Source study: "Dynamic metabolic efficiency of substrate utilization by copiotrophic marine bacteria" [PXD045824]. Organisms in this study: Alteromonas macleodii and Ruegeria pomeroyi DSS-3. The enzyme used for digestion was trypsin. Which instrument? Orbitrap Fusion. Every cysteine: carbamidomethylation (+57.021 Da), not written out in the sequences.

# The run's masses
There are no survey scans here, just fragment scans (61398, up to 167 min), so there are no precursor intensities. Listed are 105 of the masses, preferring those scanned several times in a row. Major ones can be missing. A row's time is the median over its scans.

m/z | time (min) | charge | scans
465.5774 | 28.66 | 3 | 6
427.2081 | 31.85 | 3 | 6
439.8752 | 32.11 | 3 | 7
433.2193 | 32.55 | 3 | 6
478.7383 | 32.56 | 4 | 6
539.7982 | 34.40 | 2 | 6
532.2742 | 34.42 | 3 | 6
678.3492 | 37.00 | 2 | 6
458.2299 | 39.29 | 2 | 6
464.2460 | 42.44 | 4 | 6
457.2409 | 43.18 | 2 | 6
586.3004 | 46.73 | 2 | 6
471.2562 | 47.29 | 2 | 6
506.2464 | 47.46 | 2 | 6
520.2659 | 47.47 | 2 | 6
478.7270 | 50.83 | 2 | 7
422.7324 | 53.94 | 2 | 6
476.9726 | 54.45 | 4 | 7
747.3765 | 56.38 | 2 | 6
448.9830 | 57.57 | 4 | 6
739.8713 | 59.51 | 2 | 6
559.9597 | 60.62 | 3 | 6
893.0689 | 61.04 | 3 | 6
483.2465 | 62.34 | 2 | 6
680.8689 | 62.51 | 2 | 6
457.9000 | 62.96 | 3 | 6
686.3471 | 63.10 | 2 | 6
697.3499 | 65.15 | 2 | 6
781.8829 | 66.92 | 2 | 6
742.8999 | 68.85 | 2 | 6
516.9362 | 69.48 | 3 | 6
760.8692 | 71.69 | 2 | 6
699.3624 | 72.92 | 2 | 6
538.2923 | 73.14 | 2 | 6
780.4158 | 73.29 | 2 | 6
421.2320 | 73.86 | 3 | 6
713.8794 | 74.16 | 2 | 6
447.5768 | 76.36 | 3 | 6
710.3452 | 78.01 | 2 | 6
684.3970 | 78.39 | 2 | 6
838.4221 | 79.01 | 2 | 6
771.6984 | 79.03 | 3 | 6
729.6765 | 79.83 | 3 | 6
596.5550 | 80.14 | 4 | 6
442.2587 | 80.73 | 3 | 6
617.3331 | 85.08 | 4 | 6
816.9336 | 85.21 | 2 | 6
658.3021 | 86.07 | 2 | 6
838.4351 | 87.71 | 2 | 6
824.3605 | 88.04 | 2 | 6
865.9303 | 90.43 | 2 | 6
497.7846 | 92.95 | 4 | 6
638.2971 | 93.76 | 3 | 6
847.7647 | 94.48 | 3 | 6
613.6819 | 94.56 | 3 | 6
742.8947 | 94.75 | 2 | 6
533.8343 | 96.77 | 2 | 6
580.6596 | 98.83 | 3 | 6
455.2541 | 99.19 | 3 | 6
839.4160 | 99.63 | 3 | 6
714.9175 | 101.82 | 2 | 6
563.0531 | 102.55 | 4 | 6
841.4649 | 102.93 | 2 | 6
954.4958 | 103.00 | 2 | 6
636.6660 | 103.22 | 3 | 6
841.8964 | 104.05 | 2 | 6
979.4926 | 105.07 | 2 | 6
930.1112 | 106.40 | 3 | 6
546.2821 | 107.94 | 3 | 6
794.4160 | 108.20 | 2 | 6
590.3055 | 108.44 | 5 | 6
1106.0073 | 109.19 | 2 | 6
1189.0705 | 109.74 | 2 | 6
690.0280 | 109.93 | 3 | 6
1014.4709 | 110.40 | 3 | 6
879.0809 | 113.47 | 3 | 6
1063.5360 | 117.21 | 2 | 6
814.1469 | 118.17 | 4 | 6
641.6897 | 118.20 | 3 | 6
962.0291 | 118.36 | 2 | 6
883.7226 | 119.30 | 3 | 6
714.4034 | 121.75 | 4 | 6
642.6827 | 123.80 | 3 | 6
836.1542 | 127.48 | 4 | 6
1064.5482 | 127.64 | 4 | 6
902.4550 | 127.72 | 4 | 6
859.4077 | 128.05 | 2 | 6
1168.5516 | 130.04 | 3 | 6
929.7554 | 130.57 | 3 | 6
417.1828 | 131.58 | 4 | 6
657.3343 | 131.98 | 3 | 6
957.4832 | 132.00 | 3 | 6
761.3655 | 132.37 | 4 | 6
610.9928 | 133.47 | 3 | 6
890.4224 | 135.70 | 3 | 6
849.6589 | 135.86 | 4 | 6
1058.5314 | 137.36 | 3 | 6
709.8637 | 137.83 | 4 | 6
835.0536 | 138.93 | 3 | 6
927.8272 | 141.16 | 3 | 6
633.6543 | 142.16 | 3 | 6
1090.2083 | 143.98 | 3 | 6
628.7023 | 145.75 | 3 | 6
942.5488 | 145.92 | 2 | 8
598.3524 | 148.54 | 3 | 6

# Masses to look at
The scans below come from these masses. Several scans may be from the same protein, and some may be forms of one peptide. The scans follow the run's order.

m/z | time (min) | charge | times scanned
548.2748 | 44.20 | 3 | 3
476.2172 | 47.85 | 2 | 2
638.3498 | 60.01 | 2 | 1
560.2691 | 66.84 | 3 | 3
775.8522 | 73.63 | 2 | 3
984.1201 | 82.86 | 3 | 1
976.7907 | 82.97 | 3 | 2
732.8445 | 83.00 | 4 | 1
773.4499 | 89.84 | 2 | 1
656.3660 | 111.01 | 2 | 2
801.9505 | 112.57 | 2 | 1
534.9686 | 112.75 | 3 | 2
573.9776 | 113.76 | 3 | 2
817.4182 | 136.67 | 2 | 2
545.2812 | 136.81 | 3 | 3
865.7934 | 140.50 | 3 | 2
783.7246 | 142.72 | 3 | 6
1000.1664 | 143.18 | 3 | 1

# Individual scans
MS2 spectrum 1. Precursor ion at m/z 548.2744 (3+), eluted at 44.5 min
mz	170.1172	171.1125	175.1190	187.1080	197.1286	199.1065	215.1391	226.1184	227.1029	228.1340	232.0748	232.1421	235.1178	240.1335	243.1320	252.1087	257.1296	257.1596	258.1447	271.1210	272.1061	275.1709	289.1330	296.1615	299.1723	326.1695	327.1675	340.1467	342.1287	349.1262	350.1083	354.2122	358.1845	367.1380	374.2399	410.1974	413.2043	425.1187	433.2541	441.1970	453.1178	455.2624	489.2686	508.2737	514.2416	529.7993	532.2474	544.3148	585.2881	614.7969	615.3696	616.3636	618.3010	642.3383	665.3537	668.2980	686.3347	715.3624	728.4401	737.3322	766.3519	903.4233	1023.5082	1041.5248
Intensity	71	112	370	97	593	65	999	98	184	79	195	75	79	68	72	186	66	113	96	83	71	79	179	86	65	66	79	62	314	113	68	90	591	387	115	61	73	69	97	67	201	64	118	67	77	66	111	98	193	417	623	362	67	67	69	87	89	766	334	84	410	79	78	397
Possible identities:
1. EIACKPAGTPEDVQK - very strong
Ion assignments:
- 215.1391: a2
- 226.1184: int PAG
- 243.1320: b2
- 257.1596: y2-18
- 258.1447: y2-17
- 275.1709: y2
- 296.1615: b3-18
- 327.1675: int PAGT
- 342.1287: int PED
- 354.2122: int KPAG
- 358.1845: y6^2
- 374.2399: y3
- 441.1970: int PEDV
- 489.2686: y4
- 618.3010: y5
- 715.3624: y6
- 1023.5082: y10-18
- 1041.5248: y10

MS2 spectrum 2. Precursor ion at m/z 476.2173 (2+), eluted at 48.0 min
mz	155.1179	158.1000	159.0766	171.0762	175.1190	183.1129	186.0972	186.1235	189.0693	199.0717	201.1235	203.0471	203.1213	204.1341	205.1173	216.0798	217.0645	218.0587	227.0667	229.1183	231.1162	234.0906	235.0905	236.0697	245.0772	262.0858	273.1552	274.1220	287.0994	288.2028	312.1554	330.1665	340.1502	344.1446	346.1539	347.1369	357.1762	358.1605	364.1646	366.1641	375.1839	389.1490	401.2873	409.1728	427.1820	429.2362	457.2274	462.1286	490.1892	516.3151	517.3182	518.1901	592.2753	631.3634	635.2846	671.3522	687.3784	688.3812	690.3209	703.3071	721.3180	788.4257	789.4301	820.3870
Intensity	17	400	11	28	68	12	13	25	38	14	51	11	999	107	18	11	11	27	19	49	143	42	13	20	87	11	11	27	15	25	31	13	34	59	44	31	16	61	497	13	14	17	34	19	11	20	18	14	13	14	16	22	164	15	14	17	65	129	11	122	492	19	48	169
Possible identities:
1. MVEDICGK - very strong
Ion assignments:
- 186.1235: y2-18
- 201.1235: int VE-28
- 203.1213: a2
- 204.1341: y2
- 218.0587: int CG
- 227.0667: int ED-18
- 229.1183: int VE
- 231.1162: b2
- 245.0772: int ED
- 274.1220: int IC
- 340.1502: int EDI-18
- 344.1446: int VED
- 346.1539: y3-18
- 347.1369: y3-17
- 358.1605: int EDI
- 364.1646: y3
- 389.1490: int DIC
- 457.2274: int VEDI
- 518.1901: int EDIC
- 592.2753: y5
- 703.3071: y6-18
- 721.3180: y6
- 820.3870: y7
Probable second peptide in the scan: CTGNDLIR, charge 2, m/z 474.73; its peaks: y1 175.1190, b2 262.0858, y2 288.2028, y3 401.2873, y4 516.3151, y6 687.3784, y7 788.4257

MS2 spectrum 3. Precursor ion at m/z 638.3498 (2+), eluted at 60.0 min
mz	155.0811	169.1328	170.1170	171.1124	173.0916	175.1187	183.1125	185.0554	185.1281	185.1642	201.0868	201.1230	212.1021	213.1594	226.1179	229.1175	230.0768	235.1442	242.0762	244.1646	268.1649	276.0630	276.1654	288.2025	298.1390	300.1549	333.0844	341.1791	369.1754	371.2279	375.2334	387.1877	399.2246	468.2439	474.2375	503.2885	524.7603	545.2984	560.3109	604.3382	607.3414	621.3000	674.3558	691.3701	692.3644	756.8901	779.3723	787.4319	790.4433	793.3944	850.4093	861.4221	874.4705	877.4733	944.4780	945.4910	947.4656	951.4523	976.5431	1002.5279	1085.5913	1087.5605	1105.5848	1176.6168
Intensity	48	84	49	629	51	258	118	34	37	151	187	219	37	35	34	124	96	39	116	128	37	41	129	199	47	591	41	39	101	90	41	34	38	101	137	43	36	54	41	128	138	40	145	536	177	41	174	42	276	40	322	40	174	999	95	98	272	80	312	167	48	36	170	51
Possible identities:
1. VAEVSVSTQVTR - very strong
Ion assignments:
- 171.1124: b2
- 175.1187: y1
- 183.1125: int VT-18
- 201.0868: int AE
- 201.1230: int VT
- 229.1175: int EV
- 276.1654: y2
- 300.1549: b3
- 371.2279: a4
- 375.2334: y3
- 387.1877: int AEVS
- 399.2246: b4
- 468.2439: b5-18
- 503.2885: y4
- 604.3382: y5
- 674.3558: y6-17
- 691.3701: y6
- 790.4433: y7
- 877.4733: y8
- 976.5431: y9
- 1087.5605: y10-18
- 1105.5848: y10
- 1176.6168: y11
Probable second peptide in the scan: ATGPTASASMDIR, charge 2, m/z 639.31; its peaks: b2 173.0916, y2 288.2025, y5 621.3000, y7 779.3723, y8 850.4093, y9 951.4523

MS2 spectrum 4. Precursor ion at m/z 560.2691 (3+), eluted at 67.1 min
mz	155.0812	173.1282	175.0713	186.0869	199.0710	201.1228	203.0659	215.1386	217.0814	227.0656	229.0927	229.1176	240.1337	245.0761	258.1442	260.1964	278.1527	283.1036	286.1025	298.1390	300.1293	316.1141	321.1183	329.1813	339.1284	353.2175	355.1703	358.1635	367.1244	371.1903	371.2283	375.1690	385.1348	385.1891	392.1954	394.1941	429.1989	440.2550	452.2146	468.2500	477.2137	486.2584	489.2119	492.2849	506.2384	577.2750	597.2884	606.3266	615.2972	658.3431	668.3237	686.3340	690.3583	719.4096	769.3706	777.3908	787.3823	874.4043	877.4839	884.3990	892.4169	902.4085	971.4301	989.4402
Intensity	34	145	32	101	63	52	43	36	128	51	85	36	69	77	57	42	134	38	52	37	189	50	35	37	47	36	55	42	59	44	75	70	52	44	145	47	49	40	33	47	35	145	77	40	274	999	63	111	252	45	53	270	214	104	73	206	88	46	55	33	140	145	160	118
Possible identities:
1. KELDEATDSLANNMK - very strong
Ion assignments:
- 173.1282: int SL-28
- 175.0713: int DS-28
- 186.0869: int AN
- 199.0710: int TD-18
- 201.1228: int SL
- 203.0659: int DS
- 217.0814: int TD
- 227.0656: int DE-18
- 229.0927: int NN
- 229.1176: int LD
- 240.1337: b2-18
- 245.0761: int DE
- 258.1442: b2
- 278.1527: y2
- 300.1293: int ANN
- 316.1141: int DEA
- 353.2175: b3-18
- 371.2283: b3
- 375.1690: y3-17
- 385.1891: b7-18^2
- 392.1954: y3
- 394.1941: b7^2
- 429.1989: int LDEA
- 486.2584: b4
- 489.2119: y4-17
- 506.2384: y4
- 577.2750: y5
- 615.2972: b5
- 658.3431: a6
- 668.3237: b6-18
- 686.3340: b6
- 690.3583: y6
- 769.3706: b7-18
- 777.3908: y7
- 787.3823: b7
- 874.4043: y8-18
- 884.3990: b8-18
- 892.4169: y8
- 902.4085: b8
- 971.4301: b9-18
- 989.4402: b9

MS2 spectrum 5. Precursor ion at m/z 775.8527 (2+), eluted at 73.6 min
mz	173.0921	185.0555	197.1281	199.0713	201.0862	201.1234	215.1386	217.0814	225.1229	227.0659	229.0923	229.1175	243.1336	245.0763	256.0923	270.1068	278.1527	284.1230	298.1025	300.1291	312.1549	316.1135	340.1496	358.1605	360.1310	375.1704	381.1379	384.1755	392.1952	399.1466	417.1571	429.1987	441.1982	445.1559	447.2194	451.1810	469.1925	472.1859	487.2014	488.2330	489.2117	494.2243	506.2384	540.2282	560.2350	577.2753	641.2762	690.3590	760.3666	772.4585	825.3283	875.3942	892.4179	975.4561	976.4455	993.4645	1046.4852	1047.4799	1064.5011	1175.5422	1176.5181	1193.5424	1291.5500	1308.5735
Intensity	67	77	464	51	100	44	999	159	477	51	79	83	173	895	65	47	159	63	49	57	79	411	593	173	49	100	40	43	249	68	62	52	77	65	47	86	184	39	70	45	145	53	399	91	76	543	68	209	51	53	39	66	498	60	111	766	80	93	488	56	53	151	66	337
Against scan 4, this peptide measures about 128.09 Da lighter. Recurring here: scan 4's y2, y3, y4, y5, y6 and y8. Moved by the same mass: scan 4's b3 to 243.1336 (b2 here), b4 to 358.1605 (b3 here), b5 to 487.2014 (b4 here).
Possible identities:
1. ELDEATDSLANNMK - very strong
Ion assignments:
- 173.0921: int AT
- 199.0713: int TD-18
- 201.0862: int EA
- 201.1234: int SL
- 215.1386: a2
- 217.0814: int TD
- 225.1229: b2-18
- 227.0659: int DE-18
- 229.0923: int NN
- 229.1175: int LD
- 243.1336: b2
- 245.0763: int DE
- 278.1527: y2
- 298.1025: int DEA-18
- 300.1291: int ANN
- 316.1135: int DEA
- 340.1496: b3-18
- 358.1605: b3
- 360.1310: int NNM
- 375.1704: y3-17
- 392.1952: y3
- 429.1987: int LDEA
- 469.1925: b4-18
- 487.2014: b4
- 488.2330: y9-18^2
- 489.2117: y4-17
- 506.2384: y4
- 540.2282: b5-18
- 577.2753: y5
- 641.2762: b6-18
- 690.3590: y6
- 760.3666: y7-17
- 875.3942: y8-17
- 892.4179: y8
- 975.4561: y9-18
- 976.4455: y9-17
- 993.4645: y9
- 1046.4852: y10-18
- 1047.4799: y10-17
- 1064.5011: y10
- 1175.5422: y11-18
- 1176.5181: y11-17
- 1193.5424: y11
- 1291.5500: y12-17
- 1308.5735: y12

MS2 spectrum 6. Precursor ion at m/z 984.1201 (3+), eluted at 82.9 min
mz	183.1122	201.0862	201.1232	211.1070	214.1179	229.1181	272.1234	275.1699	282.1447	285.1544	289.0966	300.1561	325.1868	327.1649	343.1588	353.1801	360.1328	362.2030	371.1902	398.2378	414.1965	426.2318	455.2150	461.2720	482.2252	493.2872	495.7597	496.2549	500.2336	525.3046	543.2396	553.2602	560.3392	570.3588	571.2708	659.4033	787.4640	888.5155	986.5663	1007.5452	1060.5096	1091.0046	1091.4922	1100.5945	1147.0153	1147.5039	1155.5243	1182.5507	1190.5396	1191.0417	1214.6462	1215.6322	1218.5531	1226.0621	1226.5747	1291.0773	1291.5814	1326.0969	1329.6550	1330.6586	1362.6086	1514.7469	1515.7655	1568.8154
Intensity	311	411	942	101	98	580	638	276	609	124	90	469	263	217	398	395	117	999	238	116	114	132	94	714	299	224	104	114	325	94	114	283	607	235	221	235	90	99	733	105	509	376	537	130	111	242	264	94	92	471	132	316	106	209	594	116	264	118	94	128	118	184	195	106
Possible identities:
1. EVAAEAAQGEVCQAANDNDPTQVVVSGAK and a sodium ion in place of a proton (+21.982 Da), position not fixed by the fragments - strong
Ion assignments:
- 201.0862: int AE
- 201.1232: a2
- 211.1070: b2-18
- 229.1181: b2
- 272.1234: int AAE
- 275.1699: y3
- 282.1447: b3-18
- 289.0966: int CQ
- 300.1561: b3
- 327.1649: int PTQ
- 343.1588: int AAEA
- 353.1801: b4-18
- 360.1328: int CQA
- 362.2030: y4
- 371.1902: b4
- 426.2318: int PTQV
- 461.2720: y5
- 482.2252: b5-18
- 493.2872: y10^2
- 500.2336: b5
- 525.3046: int PTQVV
- 553.2602: b6-18
- 560.3392: y6
- 571.2708: b6
- 659.4033: y7
- 787.4640: y8
- 888.5155: y9
- 1091.0046: y21^2
- 1100.5945: y11
- 1190.5396: y23^2
- 1214.6462: y12
- 1226.0621: y24^2
- 1326.0969: y26^2
- 1329.6550: y13
- 1330.6586: y13 iso1
- 1514.7469: y15

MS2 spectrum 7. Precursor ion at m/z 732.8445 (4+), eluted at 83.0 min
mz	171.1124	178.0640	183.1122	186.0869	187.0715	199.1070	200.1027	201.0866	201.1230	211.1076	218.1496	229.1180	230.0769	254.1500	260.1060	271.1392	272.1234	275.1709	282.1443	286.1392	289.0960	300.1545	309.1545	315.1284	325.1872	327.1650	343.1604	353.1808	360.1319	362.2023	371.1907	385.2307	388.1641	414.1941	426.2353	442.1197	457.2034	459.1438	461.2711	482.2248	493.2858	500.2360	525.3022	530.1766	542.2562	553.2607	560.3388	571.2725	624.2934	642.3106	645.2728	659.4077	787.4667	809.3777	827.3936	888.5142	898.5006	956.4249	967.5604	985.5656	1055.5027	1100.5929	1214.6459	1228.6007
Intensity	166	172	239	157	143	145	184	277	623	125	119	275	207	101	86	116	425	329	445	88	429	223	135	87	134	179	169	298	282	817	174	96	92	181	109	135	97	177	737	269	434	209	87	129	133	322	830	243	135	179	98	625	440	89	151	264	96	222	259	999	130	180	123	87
Relative to scan 6, the neutral mass is about 21.99 Da lighter. Recurring here: scan 6's y5, y6, y7, y8, y9, y10^2, y11 and y12.
Possible identities:
1. EVAAEAAQGEVCQAANDNDPTQVVVSGAK - very strong
Ion assignments:
- 171.1124: int VA
- 186.0869: int QG
- 187.0715: int GE
- 199.1070: int PT
- 200.1027: int AQ
- 201.0866: int AE
- 201.1230: a2
- 211.1076: b2-18
- 218.1496: y2
- 229.1180: b2
- 230.0769: int ND
- 260.1060: int VC
- 271.1392: int AAQ
- 272.1234: int AAE
- 275.1709: y3
- 282.1443: b3-18
- 286.1392: int GEV
- 289.0960: int CQ
- 300.1545: b3
- 309.1545: int PTQ-18
- 315.1284: int QGE
- 327.1650: int PTQ
- 343.1604: int AAEA
- 353.1808: b4-18
- 360.1319: int CQA
- 362.2023: y4
- 371.1907: b4
- 385.2307: y8-18^2
- 388.1641: int VCQ
- 426.2353: int PTQV
- 459.1438: int NDND
- 461.2711: y5
- 482.2248: b5-18
- 493.2858: y10^2
- 500.2360: b5
- 525.3022: int PTQVV
- 553.2607: b6-18
- 560.3388: y6
- 571.2725: b6
- 624.2934: b7-18
- 642.3106: b7
- 659.4077: y7
- 787.4667: y8
- 809.3777: b9-18
- 827.3936: b9
- 888.5142: y9
- 956.4249: b10
- 967.5604: y10-18
- 985.5656: y10
- 1055.5027: b11
- 1100.5929: y11
- 1214.6459: y12

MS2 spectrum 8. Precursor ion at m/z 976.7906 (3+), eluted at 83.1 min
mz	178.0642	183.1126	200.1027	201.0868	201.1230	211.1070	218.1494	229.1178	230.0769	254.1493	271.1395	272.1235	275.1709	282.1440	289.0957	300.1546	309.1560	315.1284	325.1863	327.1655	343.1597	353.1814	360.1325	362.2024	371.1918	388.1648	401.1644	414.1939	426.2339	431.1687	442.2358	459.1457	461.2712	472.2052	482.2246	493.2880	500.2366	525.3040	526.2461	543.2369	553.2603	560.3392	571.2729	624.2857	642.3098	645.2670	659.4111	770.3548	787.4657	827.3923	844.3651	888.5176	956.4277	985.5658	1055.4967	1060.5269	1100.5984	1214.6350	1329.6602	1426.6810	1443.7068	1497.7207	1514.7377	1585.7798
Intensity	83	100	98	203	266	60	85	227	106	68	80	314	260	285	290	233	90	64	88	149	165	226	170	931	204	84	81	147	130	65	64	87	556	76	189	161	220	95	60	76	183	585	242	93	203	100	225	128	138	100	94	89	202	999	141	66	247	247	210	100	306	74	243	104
Same neutral mass as scan 7, in a different charge state and at about the same time. Shared peaks include scan 7's y6, y7, y8, y9, y10, y10^2, y11 and y12.
Possible identities:
1. EVAAEAAQGEVCQAANDNDPTQVVVSGAK - very strong
Ion assignments:
- 200.1027: int AQ
- 201.0868: int AE
- 201.1230: a2
- 211.1070: b2-18
- 218.1494: y2
- 229.1178: b2
- 230.0769: int ND
- 271.1395: int AAQ
- 272.1235: int AAE
- 275.1709: y3
- 282.1440: b3-18
- 289.0957: int CQ
- 300.1546: b3
- 309.1560: int PTQ-18
- 315.1284: int QGE
- 327.1655: int PTQ
- 343.1597: int AAEA
- 353.1814: b4-18
- 360.1325: int CQA
- 362.2024: y4
- 371.1918: b4
- 388.1648: int VCQ
- 426.2339: int PTQV
- 431.1687: int CQAA
- 459.1457: int NDND
- 461.2712: y5
- 482.2246: b5-18
- 493.2880: y10^2
- 500.2366: b5
- 525.3040: int PTQVV
- 553.2603: b6-18
- 560.3392: y6
- 571.2729: b6
- 642.3098: b7
- 659.4111: y7
- 787.4657: y8
- 827.3923: b9
- 888.5176: y9
- 956.4277: b10
- 985.5658: y10
- 1055.4967: b11
- 1100.5984: y11
- 1214.6350: y12
- 1329.6602: y13
- 1426.6810: y14-17
- 1443.7068: y14
- 1497.7207: y15-17
- 1514.7377: y15
- 1585.7798: y16

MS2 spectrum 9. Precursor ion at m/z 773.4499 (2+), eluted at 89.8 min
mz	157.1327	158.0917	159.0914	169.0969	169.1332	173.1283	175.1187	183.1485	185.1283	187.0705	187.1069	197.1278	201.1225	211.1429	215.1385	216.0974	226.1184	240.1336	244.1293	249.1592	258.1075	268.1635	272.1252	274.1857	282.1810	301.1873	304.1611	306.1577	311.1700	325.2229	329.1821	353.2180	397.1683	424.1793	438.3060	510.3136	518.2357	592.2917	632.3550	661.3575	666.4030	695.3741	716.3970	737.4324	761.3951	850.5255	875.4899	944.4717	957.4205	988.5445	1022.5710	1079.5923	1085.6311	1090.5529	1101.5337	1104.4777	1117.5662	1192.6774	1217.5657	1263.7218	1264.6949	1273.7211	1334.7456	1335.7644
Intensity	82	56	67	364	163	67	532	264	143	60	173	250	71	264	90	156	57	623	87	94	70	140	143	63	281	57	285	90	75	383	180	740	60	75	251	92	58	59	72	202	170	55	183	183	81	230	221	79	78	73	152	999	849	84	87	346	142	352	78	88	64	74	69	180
Possible identities:
1. LPAAIGGDLAGVHVVR as its M+1 isotope - strong
Ion assignments:
- 157.1327: int AI-28
- 158.0917: y1-17
- 169.0969: int PA
- 175.1187: y1
- 183.1485: a2
- 185.1283: int AI
- 211.1429: b2
- 240.1336: int PAA
- 274.1857: y2
- 282.1810: b3
- 325.2229: a4
- 353.2180: b4
- 510.3136: y4
- 632.3550: y13^2
- 666.4030: y6
- 695.3741: b8
- 716.3970: y15^2
- 737.4324: y7
- 850.5255: y8
- 1022.5710: y10
- 1079.5923: y11
- 1192.6774: y12
- 1263.7218: y13
- 1334.7456: y14

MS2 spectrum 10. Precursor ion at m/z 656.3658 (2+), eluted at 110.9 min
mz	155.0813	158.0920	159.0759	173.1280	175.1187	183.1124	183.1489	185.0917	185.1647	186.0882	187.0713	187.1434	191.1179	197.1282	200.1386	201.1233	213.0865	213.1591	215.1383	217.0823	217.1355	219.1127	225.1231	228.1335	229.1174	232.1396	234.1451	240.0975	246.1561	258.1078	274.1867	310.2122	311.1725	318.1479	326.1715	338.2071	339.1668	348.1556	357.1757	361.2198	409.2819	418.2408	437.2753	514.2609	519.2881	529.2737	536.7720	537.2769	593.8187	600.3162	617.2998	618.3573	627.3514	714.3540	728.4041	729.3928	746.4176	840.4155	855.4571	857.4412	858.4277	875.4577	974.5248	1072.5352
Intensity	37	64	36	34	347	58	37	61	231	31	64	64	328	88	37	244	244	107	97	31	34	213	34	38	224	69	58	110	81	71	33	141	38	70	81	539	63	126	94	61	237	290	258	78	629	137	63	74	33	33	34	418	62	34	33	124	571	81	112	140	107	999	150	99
Possible identities:
1. (-17.03)-QLLVEQVTGSVR - very strong
Ion assignments:
- 158.0920: y1-17
- 159.0759: int TG
- 173.1280: int VT-28
- 175.1187: y1
- 183.1124: int VT-18
- 185.1647: int LV-28
- 197.1282: a2
- 200.1386: int QV-28
- 201.1233: int VT
- 213.1591: int LV
- 225.1231: b2
- 228.1335: int QV
- 229.1174: int VE
- 240.0975: int EQ-18
- 258.1078: int EQ
- 274.1867: y2
- 310.2122: a3
- 338.2071: b3
- 339.1668: int VEQ-18
- 357.1757: int VEQ
- 361.2198: y3
- 409.2819: a4
- 418.2408: y4
- 437.2753: b4
- 519.2881: y5
- 618.3573: y6
- 728.4041: y7-18
- 729.3928: y7-17
- 746.4176: y7
- 857.4412: y8-18
- 858.4277: y8-17
- 875.4577: y8
- 974.5248: y9

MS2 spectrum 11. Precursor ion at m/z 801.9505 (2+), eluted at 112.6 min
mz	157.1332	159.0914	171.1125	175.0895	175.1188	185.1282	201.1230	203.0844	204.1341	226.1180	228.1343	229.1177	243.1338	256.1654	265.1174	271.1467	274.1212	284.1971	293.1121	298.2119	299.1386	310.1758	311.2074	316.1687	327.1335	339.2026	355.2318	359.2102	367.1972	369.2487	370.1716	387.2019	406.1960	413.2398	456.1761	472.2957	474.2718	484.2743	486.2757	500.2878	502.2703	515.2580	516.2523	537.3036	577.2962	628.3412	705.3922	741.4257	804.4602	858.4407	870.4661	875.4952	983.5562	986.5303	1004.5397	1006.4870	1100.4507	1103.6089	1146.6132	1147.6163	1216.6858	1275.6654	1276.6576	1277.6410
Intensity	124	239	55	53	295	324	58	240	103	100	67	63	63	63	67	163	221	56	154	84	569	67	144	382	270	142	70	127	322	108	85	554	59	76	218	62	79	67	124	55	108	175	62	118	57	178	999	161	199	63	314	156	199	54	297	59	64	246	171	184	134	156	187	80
Possible identities:
1. IAMALVEAVPAGIYGK - very strong
Ion assignments:
- 157.1332: a2
- 185.1282: b2
- 204.1341: y2
- 226.1180: int PAG
- 274.1212: int AMA
- 284.1971: int ALV
- 316.1687: b3
- 339.2026: int AVPA
- 359.2102: a4
- 367.1972: y3
- 387.2019: b4
- 413.2398: int ALVE
- 472.2957: a5
- 500.2878: b5
- 537.3036: y5
- 705.3922: y7
- 804.4602: y8
- 875.4952: y9
- 986.5303: y10-18
- 1004.5397: y10
- 1103.6089: y11
- 1216.6858: y12
Probable second peptide in the scan: YYEYIELLQPDR, charge 2, m/z 801.40; its peaks: y1 175.1188, b2 327.1335, b3 456.1761, y4 515.2580, y5 628.3412, y6 741.4257, y7 870.4661, y8 983.5562, y9 1146.6132

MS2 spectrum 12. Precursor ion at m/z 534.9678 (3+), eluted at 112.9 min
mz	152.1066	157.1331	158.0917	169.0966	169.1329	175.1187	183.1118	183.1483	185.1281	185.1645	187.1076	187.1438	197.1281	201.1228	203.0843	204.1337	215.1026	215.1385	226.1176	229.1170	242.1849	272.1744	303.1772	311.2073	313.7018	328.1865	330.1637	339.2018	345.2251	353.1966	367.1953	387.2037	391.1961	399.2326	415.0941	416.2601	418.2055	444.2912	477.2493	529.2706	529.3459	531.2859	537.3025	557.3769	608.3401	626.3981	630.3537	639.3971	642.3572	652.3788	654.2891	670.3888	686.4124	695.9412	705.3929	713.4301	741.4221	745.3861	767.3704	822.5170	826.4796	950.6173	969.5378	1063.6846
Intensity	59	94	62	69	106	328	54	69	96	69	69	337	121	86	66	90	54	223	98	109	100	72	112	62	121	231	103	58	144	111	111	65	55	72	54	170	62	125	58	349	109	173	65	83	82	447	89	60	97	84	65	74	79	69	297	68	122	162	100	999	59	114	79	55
Same neutral mass as scan 11, at another charge and at about the same time. Shared peaks include scan 11's b2, b4, y2, y3, y5 and y7.
Possible identities:
1. IAMALVEAVPAGIYGK - strong
Ion assignments:
- 157.1331: a2
- 185.1281: b2
- 187.1076: y2-17
- 204.1337: y2
- 353.1966: y7^2
- 367.1953: y3
- 387.2037: b4
- 537.3025: y5
- 608.3401: y6
- 705.3929: y7
Probable second peptide in the scan: RELLASALDVLNER, charge 3, m/z 533.63; its peaks: y1 175.1187, b3 399.2326, y3 418.2055, y4 531.2859, y5 630.3537, b6 670.3888, b7 741.4221, y6 745.3861, b9 969.5378

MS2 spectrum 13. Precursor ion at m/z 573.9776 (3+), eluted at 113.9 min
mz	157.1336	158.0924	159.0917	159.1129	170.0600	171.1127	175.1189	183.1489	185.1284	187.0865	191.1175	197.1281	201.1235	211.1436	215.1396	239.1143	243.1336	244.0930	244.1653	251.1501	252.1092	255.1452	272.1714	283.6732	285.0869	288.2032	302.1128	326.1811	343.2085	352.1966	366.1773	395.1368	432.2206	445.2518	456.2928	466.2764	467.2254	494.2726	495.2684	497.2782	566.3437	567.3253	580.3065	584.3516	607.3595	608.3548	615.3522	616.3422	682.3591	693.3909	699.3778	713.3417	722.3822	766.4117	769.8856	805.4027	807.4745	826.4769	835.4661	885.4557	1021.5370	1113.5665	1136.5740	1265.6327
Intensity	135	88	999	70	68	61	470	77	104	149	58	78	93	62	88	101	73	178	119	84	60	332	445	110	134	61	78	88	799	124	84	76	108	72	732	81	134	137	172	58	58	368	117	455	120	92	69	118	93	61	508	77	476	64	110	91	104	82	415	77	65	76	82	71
Possible identities:
1. AALTHLDLWDQLAPR - very strong
Ion assignments:
- 157.1336: int AL-28
- 158.0924: y1-17
- 159.0917: W immonium
- 175.1189: y1
- 185.1284: int AL
- 197.1281: int LT-18
- 215.1396: int LT
- 239.1143: int TH
- 244.0930: int DQ
- 251.1501: int HL
- 255.1452: y2-17
- 272.1714: y2
- 302.1128: int WD
- 326.1811: y3-17
- 343.2085: y3
- 352.1966: int LTH
- 366.1773: int HLD
- 456.2928: y4
- 466.2764: a5
- 467.2254: int THLD
- 494.2726: b5
- 567.3253: y5-17
- 584.3516: y5
- 607.3595: b6
- 682.3591: y11^2
- 699.3778: y6
- 722.3822: b7
- 807.4745: a8
- 835.4661: b8
- 885.4557: y7
- 1021.5370: b9
- 1113.5665: y9
- 1136.5740: b10

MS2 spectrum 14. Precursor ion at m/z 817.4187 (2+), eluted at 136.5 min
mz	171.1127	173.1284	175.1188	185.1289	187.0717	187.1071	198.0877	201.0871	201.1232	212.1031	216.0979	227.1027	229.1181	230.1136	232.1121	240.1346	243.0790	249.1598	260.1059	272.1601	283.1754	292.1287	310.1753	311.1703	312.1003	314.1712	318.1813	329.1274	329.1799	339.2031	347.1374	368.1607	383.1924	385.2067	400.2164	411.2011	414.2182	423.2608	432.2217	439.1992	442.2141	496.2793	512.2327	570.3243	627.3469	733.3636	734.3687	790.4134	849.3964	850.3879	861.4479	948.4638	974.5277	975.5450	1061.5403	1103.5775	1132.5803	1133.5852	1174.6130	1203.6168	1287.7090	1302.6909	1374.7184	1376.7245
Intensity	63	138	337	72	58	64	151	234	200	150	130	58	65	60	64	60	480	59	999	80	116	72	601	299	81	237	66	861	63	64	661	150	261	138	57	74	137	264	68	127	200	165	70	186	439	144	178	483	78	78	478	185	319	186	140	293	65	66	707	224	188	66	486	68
Possible identities:
1. MQSIAELAYGFIYK - very strong
Ion assignments:
- 173.1284: int SI-28
- 185.1289: int IA
- 198.0877: int QS-18
- 201.0871: int AE
- 201.1232: int SI
- 216.0979: int QS
- 232.1121: a2
- 243.0790: b2-17
- 260.1059: b2
- 272.1601: int SIA
- 292.1287: int AYG
- 310.1753: y2
- 311.1703: int QSI-18
- 314.1712: int IAE
- 318.1813: int GFI
- 329.1274: b3-18
- 329.1799: int QSI
- 347.1374: b3
- 368.1607: int YGF
- 385.2067: int AELA
- 400.2164: int QSIA
- 423.2608: y3
- 439.1992: int AYGF
- 442.2141: b4-18
- 570.3243: y4
- 627.3469: y5
- 790.4134: y6
- 861.4479: y7
- 974.5277: y8
- 1103.5775: y9
- 1174.6130: y10
- 1287.7090: y11
- 1374.7184: y12

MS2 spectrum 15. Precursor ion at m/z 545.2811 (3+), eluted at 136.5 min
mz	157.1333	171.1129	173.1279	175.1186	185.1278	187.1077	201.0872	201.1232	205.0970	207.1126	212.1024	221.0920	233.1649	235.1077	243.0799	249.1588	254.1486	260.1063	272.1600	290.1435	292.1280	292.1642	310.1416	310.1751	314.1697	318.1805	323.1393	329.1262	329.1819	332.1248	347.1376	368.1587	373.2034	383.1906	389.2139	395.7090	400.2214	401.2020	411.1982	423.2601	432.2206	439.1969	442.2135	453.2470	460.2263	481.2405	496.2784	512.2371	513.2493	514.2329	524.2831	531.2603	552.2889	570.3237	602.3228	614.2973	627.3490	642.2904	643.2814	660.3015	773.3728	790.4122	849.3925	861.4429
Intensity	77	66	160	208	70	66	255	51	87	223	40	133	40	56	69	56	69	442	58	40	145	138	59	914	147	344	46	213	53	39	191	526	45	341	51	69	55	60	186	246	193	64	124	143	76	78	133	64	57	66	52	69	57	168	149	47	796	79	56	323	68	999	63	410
Same neutral mass as scan 14, in a different charge state and at about the same time. Shared peaks include scan 14's b2, b3, y2, y3, y4, y5, y6 and y7.
Possible identities:
1. MQSIAELAYGFIYK - very strong
Ion assignments:
- 157.1333: int IA-28
- 173.1279: int SI-28
- 185.1278: int IA
- 201.0872: int AE
- 201.1232: int SI
- 205.0970: int GF
- 207.1126: int AY-28
- 221.0920: int YG
- 235.1077: int AY
- 243.0799: b2-17
- 254.1486: int SIA-18
- 260.1063: b2
- 272.1600: int SIA
- 292.1280: int AYG
- 292.1642: y2-18
- 310.1751: y2
- 314.1697: int IAE
- 318.1805: int GFI
- 329.1262: b3-18
- 329.1819: int QSI
- 347.1376: b3
- 368.1587: int YGF
- 395.7090: y6^2
- 400.2214: int QSIA
- 401.2020: int SIAE
- 423.2601: y3
- 439.1969: int AYGF
- 442.2135: b4-18
- 460.2263: b4
- 481.2405: int YGFI
- 513.2493: b5-18
- 514.2329: b5-17
- 531.2603: b5
- 552.2889: y9^2
- 570.3237: y4
- 627.3490: y5
- 642.2904: b6-18
- 643.2814: b6-17
- 660.3015: b6
- 790.4122: y6
- 861.4429: y7

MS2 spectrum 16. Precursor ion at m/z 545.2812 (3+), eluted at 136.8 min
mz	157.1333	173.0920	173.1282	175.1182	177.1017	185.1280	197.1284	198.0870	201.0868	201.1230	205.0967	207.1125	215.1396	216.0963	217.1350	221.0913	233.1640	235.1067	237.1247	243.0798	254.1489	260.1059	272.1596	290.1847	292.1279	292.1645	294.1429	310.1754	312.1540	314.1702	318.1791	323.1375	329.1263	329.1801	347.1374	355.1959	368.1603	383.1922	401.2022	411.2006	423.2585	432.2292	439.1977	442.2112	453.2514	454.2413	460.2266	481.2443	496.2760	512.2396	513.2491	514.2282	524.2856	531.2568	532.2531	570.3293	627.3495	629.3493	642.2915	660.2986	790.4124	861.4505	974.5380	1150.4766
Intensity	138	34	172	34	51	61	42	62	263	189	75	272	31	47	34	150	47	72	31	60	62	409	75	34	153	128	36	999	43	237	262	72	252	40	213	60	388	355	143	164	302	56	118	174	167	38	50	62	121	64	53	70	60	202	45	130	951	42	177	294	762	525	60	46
The same precursor as scan 15 and at about the same time. The peaks in common include scan 15's b5, b6, y2, y3, y4, y5, y6 and y7.
Possible identities:
1. MQSIAELAYGFIYK - very strong
Ion assignments:
- 157.1333: int IA-28
- 173.0920: int AE-28
- 173.1282: int SI-28
- 177.1017: int GF-28
- 185.1280: int IA
- 198.0870: int QS-18
- 201.0868: int AE
- 201.1230: int SI
- 205.0967: int GF
- 207.1125: int AY-28
- 216.0963: int QS
- 221.0913: int YG
- 235.1067: int AY
- 243.0798: b2-17
- 254.1489: int SIA-18
- 260.1059: b2
- 272.1596: int SIA
- 292.1279: int AYG
- 292.1645: y2-18
- 310.1754: y2
- 314.1702: int IAE
- 318.1791: int GFI
- 329.1263: b3-18
- 329.1801: int QSI
- 347.1374: b3
- 368.1603: int YGF
- 401.2022: int SIAE
- 423.2585: y3
- 432.2292: a4
- 439.1977: int AYGF
- 442.2112: b4-18
- 460.2266: b4
- 481.2443: int YGFI
- 513.2491: b5-18
- 514.2282: b5-17
- 531.2568: b5
- 570.3293: y4
- 627.3495: y5
- 642.2915: b6-18
- 660.2986: b6
- 790.4124: y6
- 861.4505: y7
- 974.5380: y8

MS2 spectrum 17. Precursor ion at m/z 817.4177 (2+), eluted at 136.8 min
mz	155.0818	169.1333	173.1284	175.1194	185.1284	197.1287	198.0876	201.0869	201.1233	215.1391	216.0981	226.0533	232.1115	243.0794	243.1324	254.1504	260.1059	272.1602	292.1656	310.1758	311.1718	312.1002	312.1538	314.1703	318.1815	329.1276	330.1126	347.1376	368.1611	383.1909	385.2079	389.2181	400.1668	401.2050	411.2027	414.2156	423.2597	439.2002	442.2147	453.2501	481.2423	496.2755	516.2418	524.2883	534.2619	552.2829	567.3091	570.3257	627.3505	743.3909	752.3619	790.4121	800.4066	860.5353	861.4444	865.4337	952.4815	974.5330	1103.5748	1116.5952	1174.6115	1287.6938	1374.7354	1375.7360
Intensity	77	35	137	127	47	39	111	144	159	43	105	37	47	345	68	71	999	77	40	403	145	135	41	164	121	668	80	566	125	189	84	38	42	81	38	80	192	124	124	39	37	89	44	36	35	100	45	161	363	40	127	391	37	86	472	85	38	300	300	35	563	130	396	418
The same neutral mass as scan 15, at another charge and at about the same time. Recurring here: that scan's b2, b3, y2, y3, y4, y5, y6 and y7.
Possible identities:
1. MQSIAELAYGFIYK - very strong
Ion assignments:
- 173.1284: int SI-28
- 185.1284: int IA
- 198.0876: int QS-18
- 201.0869: int AE
- 201.1233: int SI
- 215.1391: int EL-28
- 216.0981: int QS
- 232.1115: a2
- 243.0794: b2-17
- 243.1324: int EL
- 254.1504: int SIA-18
- 260.1059: b2
- 272.1602: int SIA
- 292.1656: y2-18
- 310.1758: y2
- 314.1703: int IAE
- 318.1815: int GFI
- 329.1276: b3-18
- 330.1126: b3-17
- 347.1376: b3
- 368.1611: int YGF
- 385.2079: int AELA
- 401.2050: int SIAE
- 423.2597: y3
- 439.2002: int AYGF
- 442.2147: b4-18
- 481.2423: int YGFI
- 570.3257: y4
- 627.3505: y5
- 790.4121: y6
- 861.4444: y7
- 974.5330: y8
- 1103.5748: y9
- 1174.6115: y10
- 1287.6938: y11
- 1374.7354: y12
- 1375.7360: y12 iso1

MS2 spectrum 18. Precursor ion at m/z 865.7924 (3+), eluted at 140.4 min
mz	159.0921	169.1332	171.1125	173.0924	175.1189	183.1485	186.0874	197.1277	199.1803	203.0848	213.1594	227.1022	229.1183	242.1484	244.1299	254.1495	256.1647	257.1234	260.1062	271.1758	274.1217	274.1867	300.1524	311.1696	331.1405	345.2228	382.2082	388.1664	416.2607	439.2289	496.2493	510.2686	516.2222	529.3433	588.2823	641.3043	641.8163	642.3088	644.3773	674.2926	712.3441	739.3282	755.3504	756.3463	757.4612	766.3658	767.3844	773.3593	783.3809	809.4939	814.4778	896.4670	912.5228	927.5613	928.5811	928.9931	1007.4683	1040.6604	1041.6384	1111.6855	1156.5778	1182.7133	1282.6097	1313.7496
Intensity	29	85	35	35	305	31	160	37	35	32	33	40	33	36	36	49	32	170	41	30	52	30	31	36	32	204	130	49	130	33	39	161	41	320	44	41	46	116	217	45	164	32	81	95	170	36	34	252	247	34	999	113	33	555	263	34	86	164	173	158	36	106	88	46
Possible identities:
1. GQAMQSAVPVGQGAMAAILGLDLAAVR - very strong
Ion assignments:
- 169.1332: int VP-28
- 171.1125: int AV
- 175.1189: y1
- 186.0874: b2
- 197.1277: int VP
- 203.0848: int AM
- 229.1183: int LD
- 242.1484: int AAV
- 254.1495: int PVG
- 256.1647: int AAI
- 257.1234: b3
- 260.1062: int MQ
- 274.1217: int AMA
- 274.1867: y2
- 300.1524: int DLA
- 331.1405: int QAM
- 345.2228: y3
- 382.2082: int PVGQ
- 388.1664: b4
- 416.2607: y4
- 439.2289: int PVGQG
- 510.2686: int PVGQGA
- 516.2222: b5
- 529.3433: y5
- 644.3773: y6
- 674.2926: b7
- 755.3504: b8-18
- 756.3463: b8-17
- 757.4612: y7
- 773.3593: b8
- 814.4778: y8
- 927.5613: y9
- 1040.6604: y10
- 1111.6855: y11
- 1182.7133: y12
- 1282.6097: b14
- 1313.7496: y13

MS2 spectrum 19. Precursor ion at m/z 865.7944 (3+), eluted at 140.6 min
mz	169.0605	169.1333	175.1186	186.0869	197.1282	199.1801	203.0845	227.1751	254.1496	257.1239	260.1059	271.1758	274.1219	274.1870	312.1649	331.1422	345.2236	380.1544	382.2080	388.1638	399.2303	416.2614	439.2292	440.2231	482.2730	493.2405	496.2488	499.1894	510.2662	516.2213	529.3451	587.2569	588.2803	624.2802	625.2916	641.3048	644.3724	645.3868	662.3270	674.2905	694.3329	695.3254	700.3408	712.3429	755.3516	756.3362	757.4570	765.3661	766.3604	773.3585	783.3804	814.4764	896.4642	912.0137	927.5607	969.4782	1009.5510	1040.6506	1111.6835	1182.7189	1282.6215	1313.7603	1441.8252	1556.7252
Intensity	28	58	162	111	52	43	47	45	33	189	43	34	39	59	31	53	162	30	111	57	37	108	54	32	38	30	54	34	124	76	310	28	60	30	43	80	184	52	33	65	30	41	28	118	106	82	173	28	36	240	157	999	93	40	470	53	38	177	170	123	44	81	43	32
The same precursor as scan 18 and at about the same time. Recurring here: scan 18's y6, y7, y8, y9, y10, y11, y12 and y13.
Possible identities:
1. GQAMQSAVPVGQGAMAAILGLDLAAVR - very strong
Ion assignments:
- 169.0605: b2-17
- 169.1333: int VP-28
- 175.1186: y1
- 186.0869: b2
- 197.1282: int VP
- 199.1801: int IL-28
- 203.0845: int AM
- 227.1751: int IL
- 254.1496: int PVG
- 257.1239: b3
- 260.1059: int MQ
- 274.1219: int AMA
- 274.1870: y2
- 331.1422: int QAM
- 345.2236: y3
- 382.2080: int PVGQ
- 388.1638: b4
- 399.2303: y4-17
- 416.2614: y4
- 439.2292: int PVGQG
- 510.2662: int PVGQGA
- 516.2213: b5
- 529.3451: y5
- 644.3724: y6
- 674.2905: b7
- 755.3516: b8-18
- 756.3362: b8-17
- 757.4570: y7
- 773.3585: b8
- 814.4764: y8
- 912.0137: y19^2
- 927.5607: y9
- 969.4782: b10
- 1040.6506: y10
- 1111.6835: y11
- 1182.7189: y12
- 1282.6215: b14
- 1313.7603: y13
- 1441.8252: y15

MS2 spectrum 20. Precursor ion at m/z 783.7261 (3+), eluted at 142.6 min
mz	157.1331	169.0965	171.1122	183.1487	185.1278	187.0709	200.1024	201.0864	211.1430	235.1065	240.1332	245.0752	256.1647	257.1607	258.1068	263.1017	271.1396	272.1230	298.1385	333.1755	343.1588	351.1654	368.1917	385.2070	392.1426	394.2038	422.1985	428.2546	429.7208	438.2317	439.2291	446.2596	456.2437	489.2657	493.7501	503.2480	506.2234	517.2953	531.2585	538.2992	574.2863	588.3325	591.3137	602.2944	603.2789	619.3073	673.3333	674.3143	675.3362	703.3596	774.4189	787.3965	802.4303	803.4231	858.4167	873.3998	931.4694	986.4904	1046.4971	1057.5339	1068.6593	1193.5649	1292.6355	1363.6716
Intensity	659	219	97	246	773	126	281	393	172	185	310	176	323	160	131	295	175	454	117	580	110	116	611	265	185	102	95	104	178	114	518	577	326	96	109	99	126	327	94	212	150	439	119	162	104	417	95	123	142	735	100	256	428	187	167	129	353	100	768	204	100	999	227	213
Possible identities:
1. ALAEAYPAAQAVFDEVDAALGEK - very strong
Ion assignments:
- 157.1331: a2
- 169.0965: int PA
- 171.1122: int AV
- 185.1278: b2
- 187.0709: int DA
- 200.1024: int AQ
- 201.0864: int AE
- 235.1065: int AY
- 240.1332: int PAA
- 245.0752: int DE
- 256.1647: b3
- 258.1068: int DAA
- 263.1017: int FD
- 271.1396: int AAQ
- 272.1230: int AEA
- 333.1755: y3
- 368.1917: int PAAQ
- 385.2070: b4
- 392.1426: int FDE
- 438.2317: b5-18
- 439.2291: int PAAQA
- 446.2596: y4
- 456.2437: b5
- 517.2953: y5
- 538.2992: int PAAQAV
- 588.3325: y6
- 591.3137: a6
- 619.3073: b6
- 673.3333: y13-18^2
- 703.3596: y7
- 787.3965: b8
- 802.4303: y8
- 931.4694: y9
- 986.4904: b10
- 1046.4971: y10
- 1057.5339: b11
- 1193.5649: y11
- 1292.6355: y12
- 1363.6716: y13

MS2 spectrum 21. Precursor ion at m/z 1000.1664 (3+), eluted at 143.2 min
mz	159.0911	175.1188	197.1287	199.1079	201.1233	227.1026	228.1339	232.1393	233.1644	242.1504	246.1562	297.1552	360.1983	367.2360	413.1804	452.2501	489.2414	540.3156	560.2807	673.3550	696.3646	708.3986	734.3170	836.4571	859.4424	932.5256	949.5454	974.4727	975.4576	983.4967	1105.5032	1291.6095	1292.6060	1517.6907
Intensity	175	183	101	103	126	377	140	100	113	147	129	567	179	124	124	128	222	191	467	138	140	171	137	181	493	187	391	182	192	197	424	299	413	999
Possible identities:
1. QIGLGAPAQIFISANPEWMDWLAEQGR - very strong
Ion assignments:
- 159.0911: W immonium
- 175.1188: y1
- 199.1079: int PE-28
- 201.1233: int IS
- 227.1026: int PE
- 228.1339: int GLG
- 232.1393: y2
- 242.1504: b2
- 297.1552: int PAQ
- 360.1983: y3
- 413.1804: int PEW
- 452.2501: b5-17
- 489.2414: y4
- 540.3156: b6
- 560.2807: y5
- 673.3550: y6
- 708.3986: b8
- 836.4571: b9
- 859.4424: y7
- 932.5256: b10-17
- 949.5454: b10
- 974.4727: y8
- 1105.5032: y9
- 1291.6095: y10
- 1292.6060: y10 iso1
- 1517.6907: y12

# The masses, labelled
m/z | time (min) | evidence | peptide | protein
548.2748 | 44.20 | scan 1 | EIACKPAGTPEDVQK | fabD
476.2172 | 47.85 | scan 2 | MVEDICGK | atpB
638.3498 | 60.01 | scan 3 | VAEVSVSTQVTR | Lipoprotein (V5UYY2)
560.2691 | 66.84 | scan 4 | KELDEATDSLANNMK | Lipoprotein (V5UYY2)
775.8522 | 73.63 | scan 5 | ELDEATDSLANNMK | Lipoprotein (V5UYY2)
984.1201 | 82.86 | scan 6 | EVAAEAAQGEVCQAANDNDPTQVVVSGAK, carrying a sodium ion in place of a proton (+21.982 Da) at an undetermined site | fabD
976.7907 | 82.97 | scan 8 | EVAAEAAQGEVCQAANDNDPTQVVVSGAK | fabD
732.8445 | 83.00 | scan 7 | EVAAEAAQGEVCQAANDNDPTQVVVSGAK | fabD
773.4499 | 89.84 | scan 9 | LPAAIGGDLAGVHVVR as its M+1 isotope | Pyridine nucleotide-disulfide oxidoreductase family protein (Q5LM27)
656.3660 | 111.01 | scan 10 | (-17.03)-QLLVEQVTGSVR | fabD
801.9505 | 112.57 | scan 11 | IAMALVEAVPAGIYGK | modA
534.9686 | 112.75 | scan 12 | IAMALVEAVPAGIYGK | modA
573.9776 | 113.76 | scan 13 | AALTHLDLWDQLAPR | modA
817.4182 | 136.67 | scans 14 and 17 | MQSIAELAYGFIYK | atpB
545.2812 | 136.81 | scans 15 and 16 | MQSIAELAYGFIYK | atpB
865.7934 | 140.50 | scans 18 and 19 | GQAMQSAVPVGQGAMAAILGLDLAAVR | fabD
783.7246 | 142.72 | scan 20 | ALAEAYPAAQAVFDEVDAALGEK | fabD
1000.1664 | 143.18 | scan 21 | QIGLGAPAQIFISANPEWMDWLAEQGR | modA

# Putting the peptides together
- Scans 1, 6, 7, 8, 10, 18, 19 and 20: 5 peptides of Malonyl CoA-acyl carrier protein transacylase (fabD, Q5LR55). These scans cover residues 20-42, 119-174, 246-257 and 292-306 of its 312 residues.
- Scans 2, 14, 15, 16 and 17: 2 peptides of ATP synthase subunit a (atpB, Q5LNG9). These scans cover residues 73-94 of its 256 residues.
- Scans 3, 4 and 5: 3 peptides of Lipoprotein (SPO3498a, V5UYY2). These scans cover residues 35-46 and 149-163 of its 169 residues.
- Scans 11, 12, 13 and 21: 3 peptides of Molybdate ABC transporter, periplasmic molybdate-binding protein (modA, Q5LVK2). These scans cover residues 70-96 and 134-164 of its 254 residues.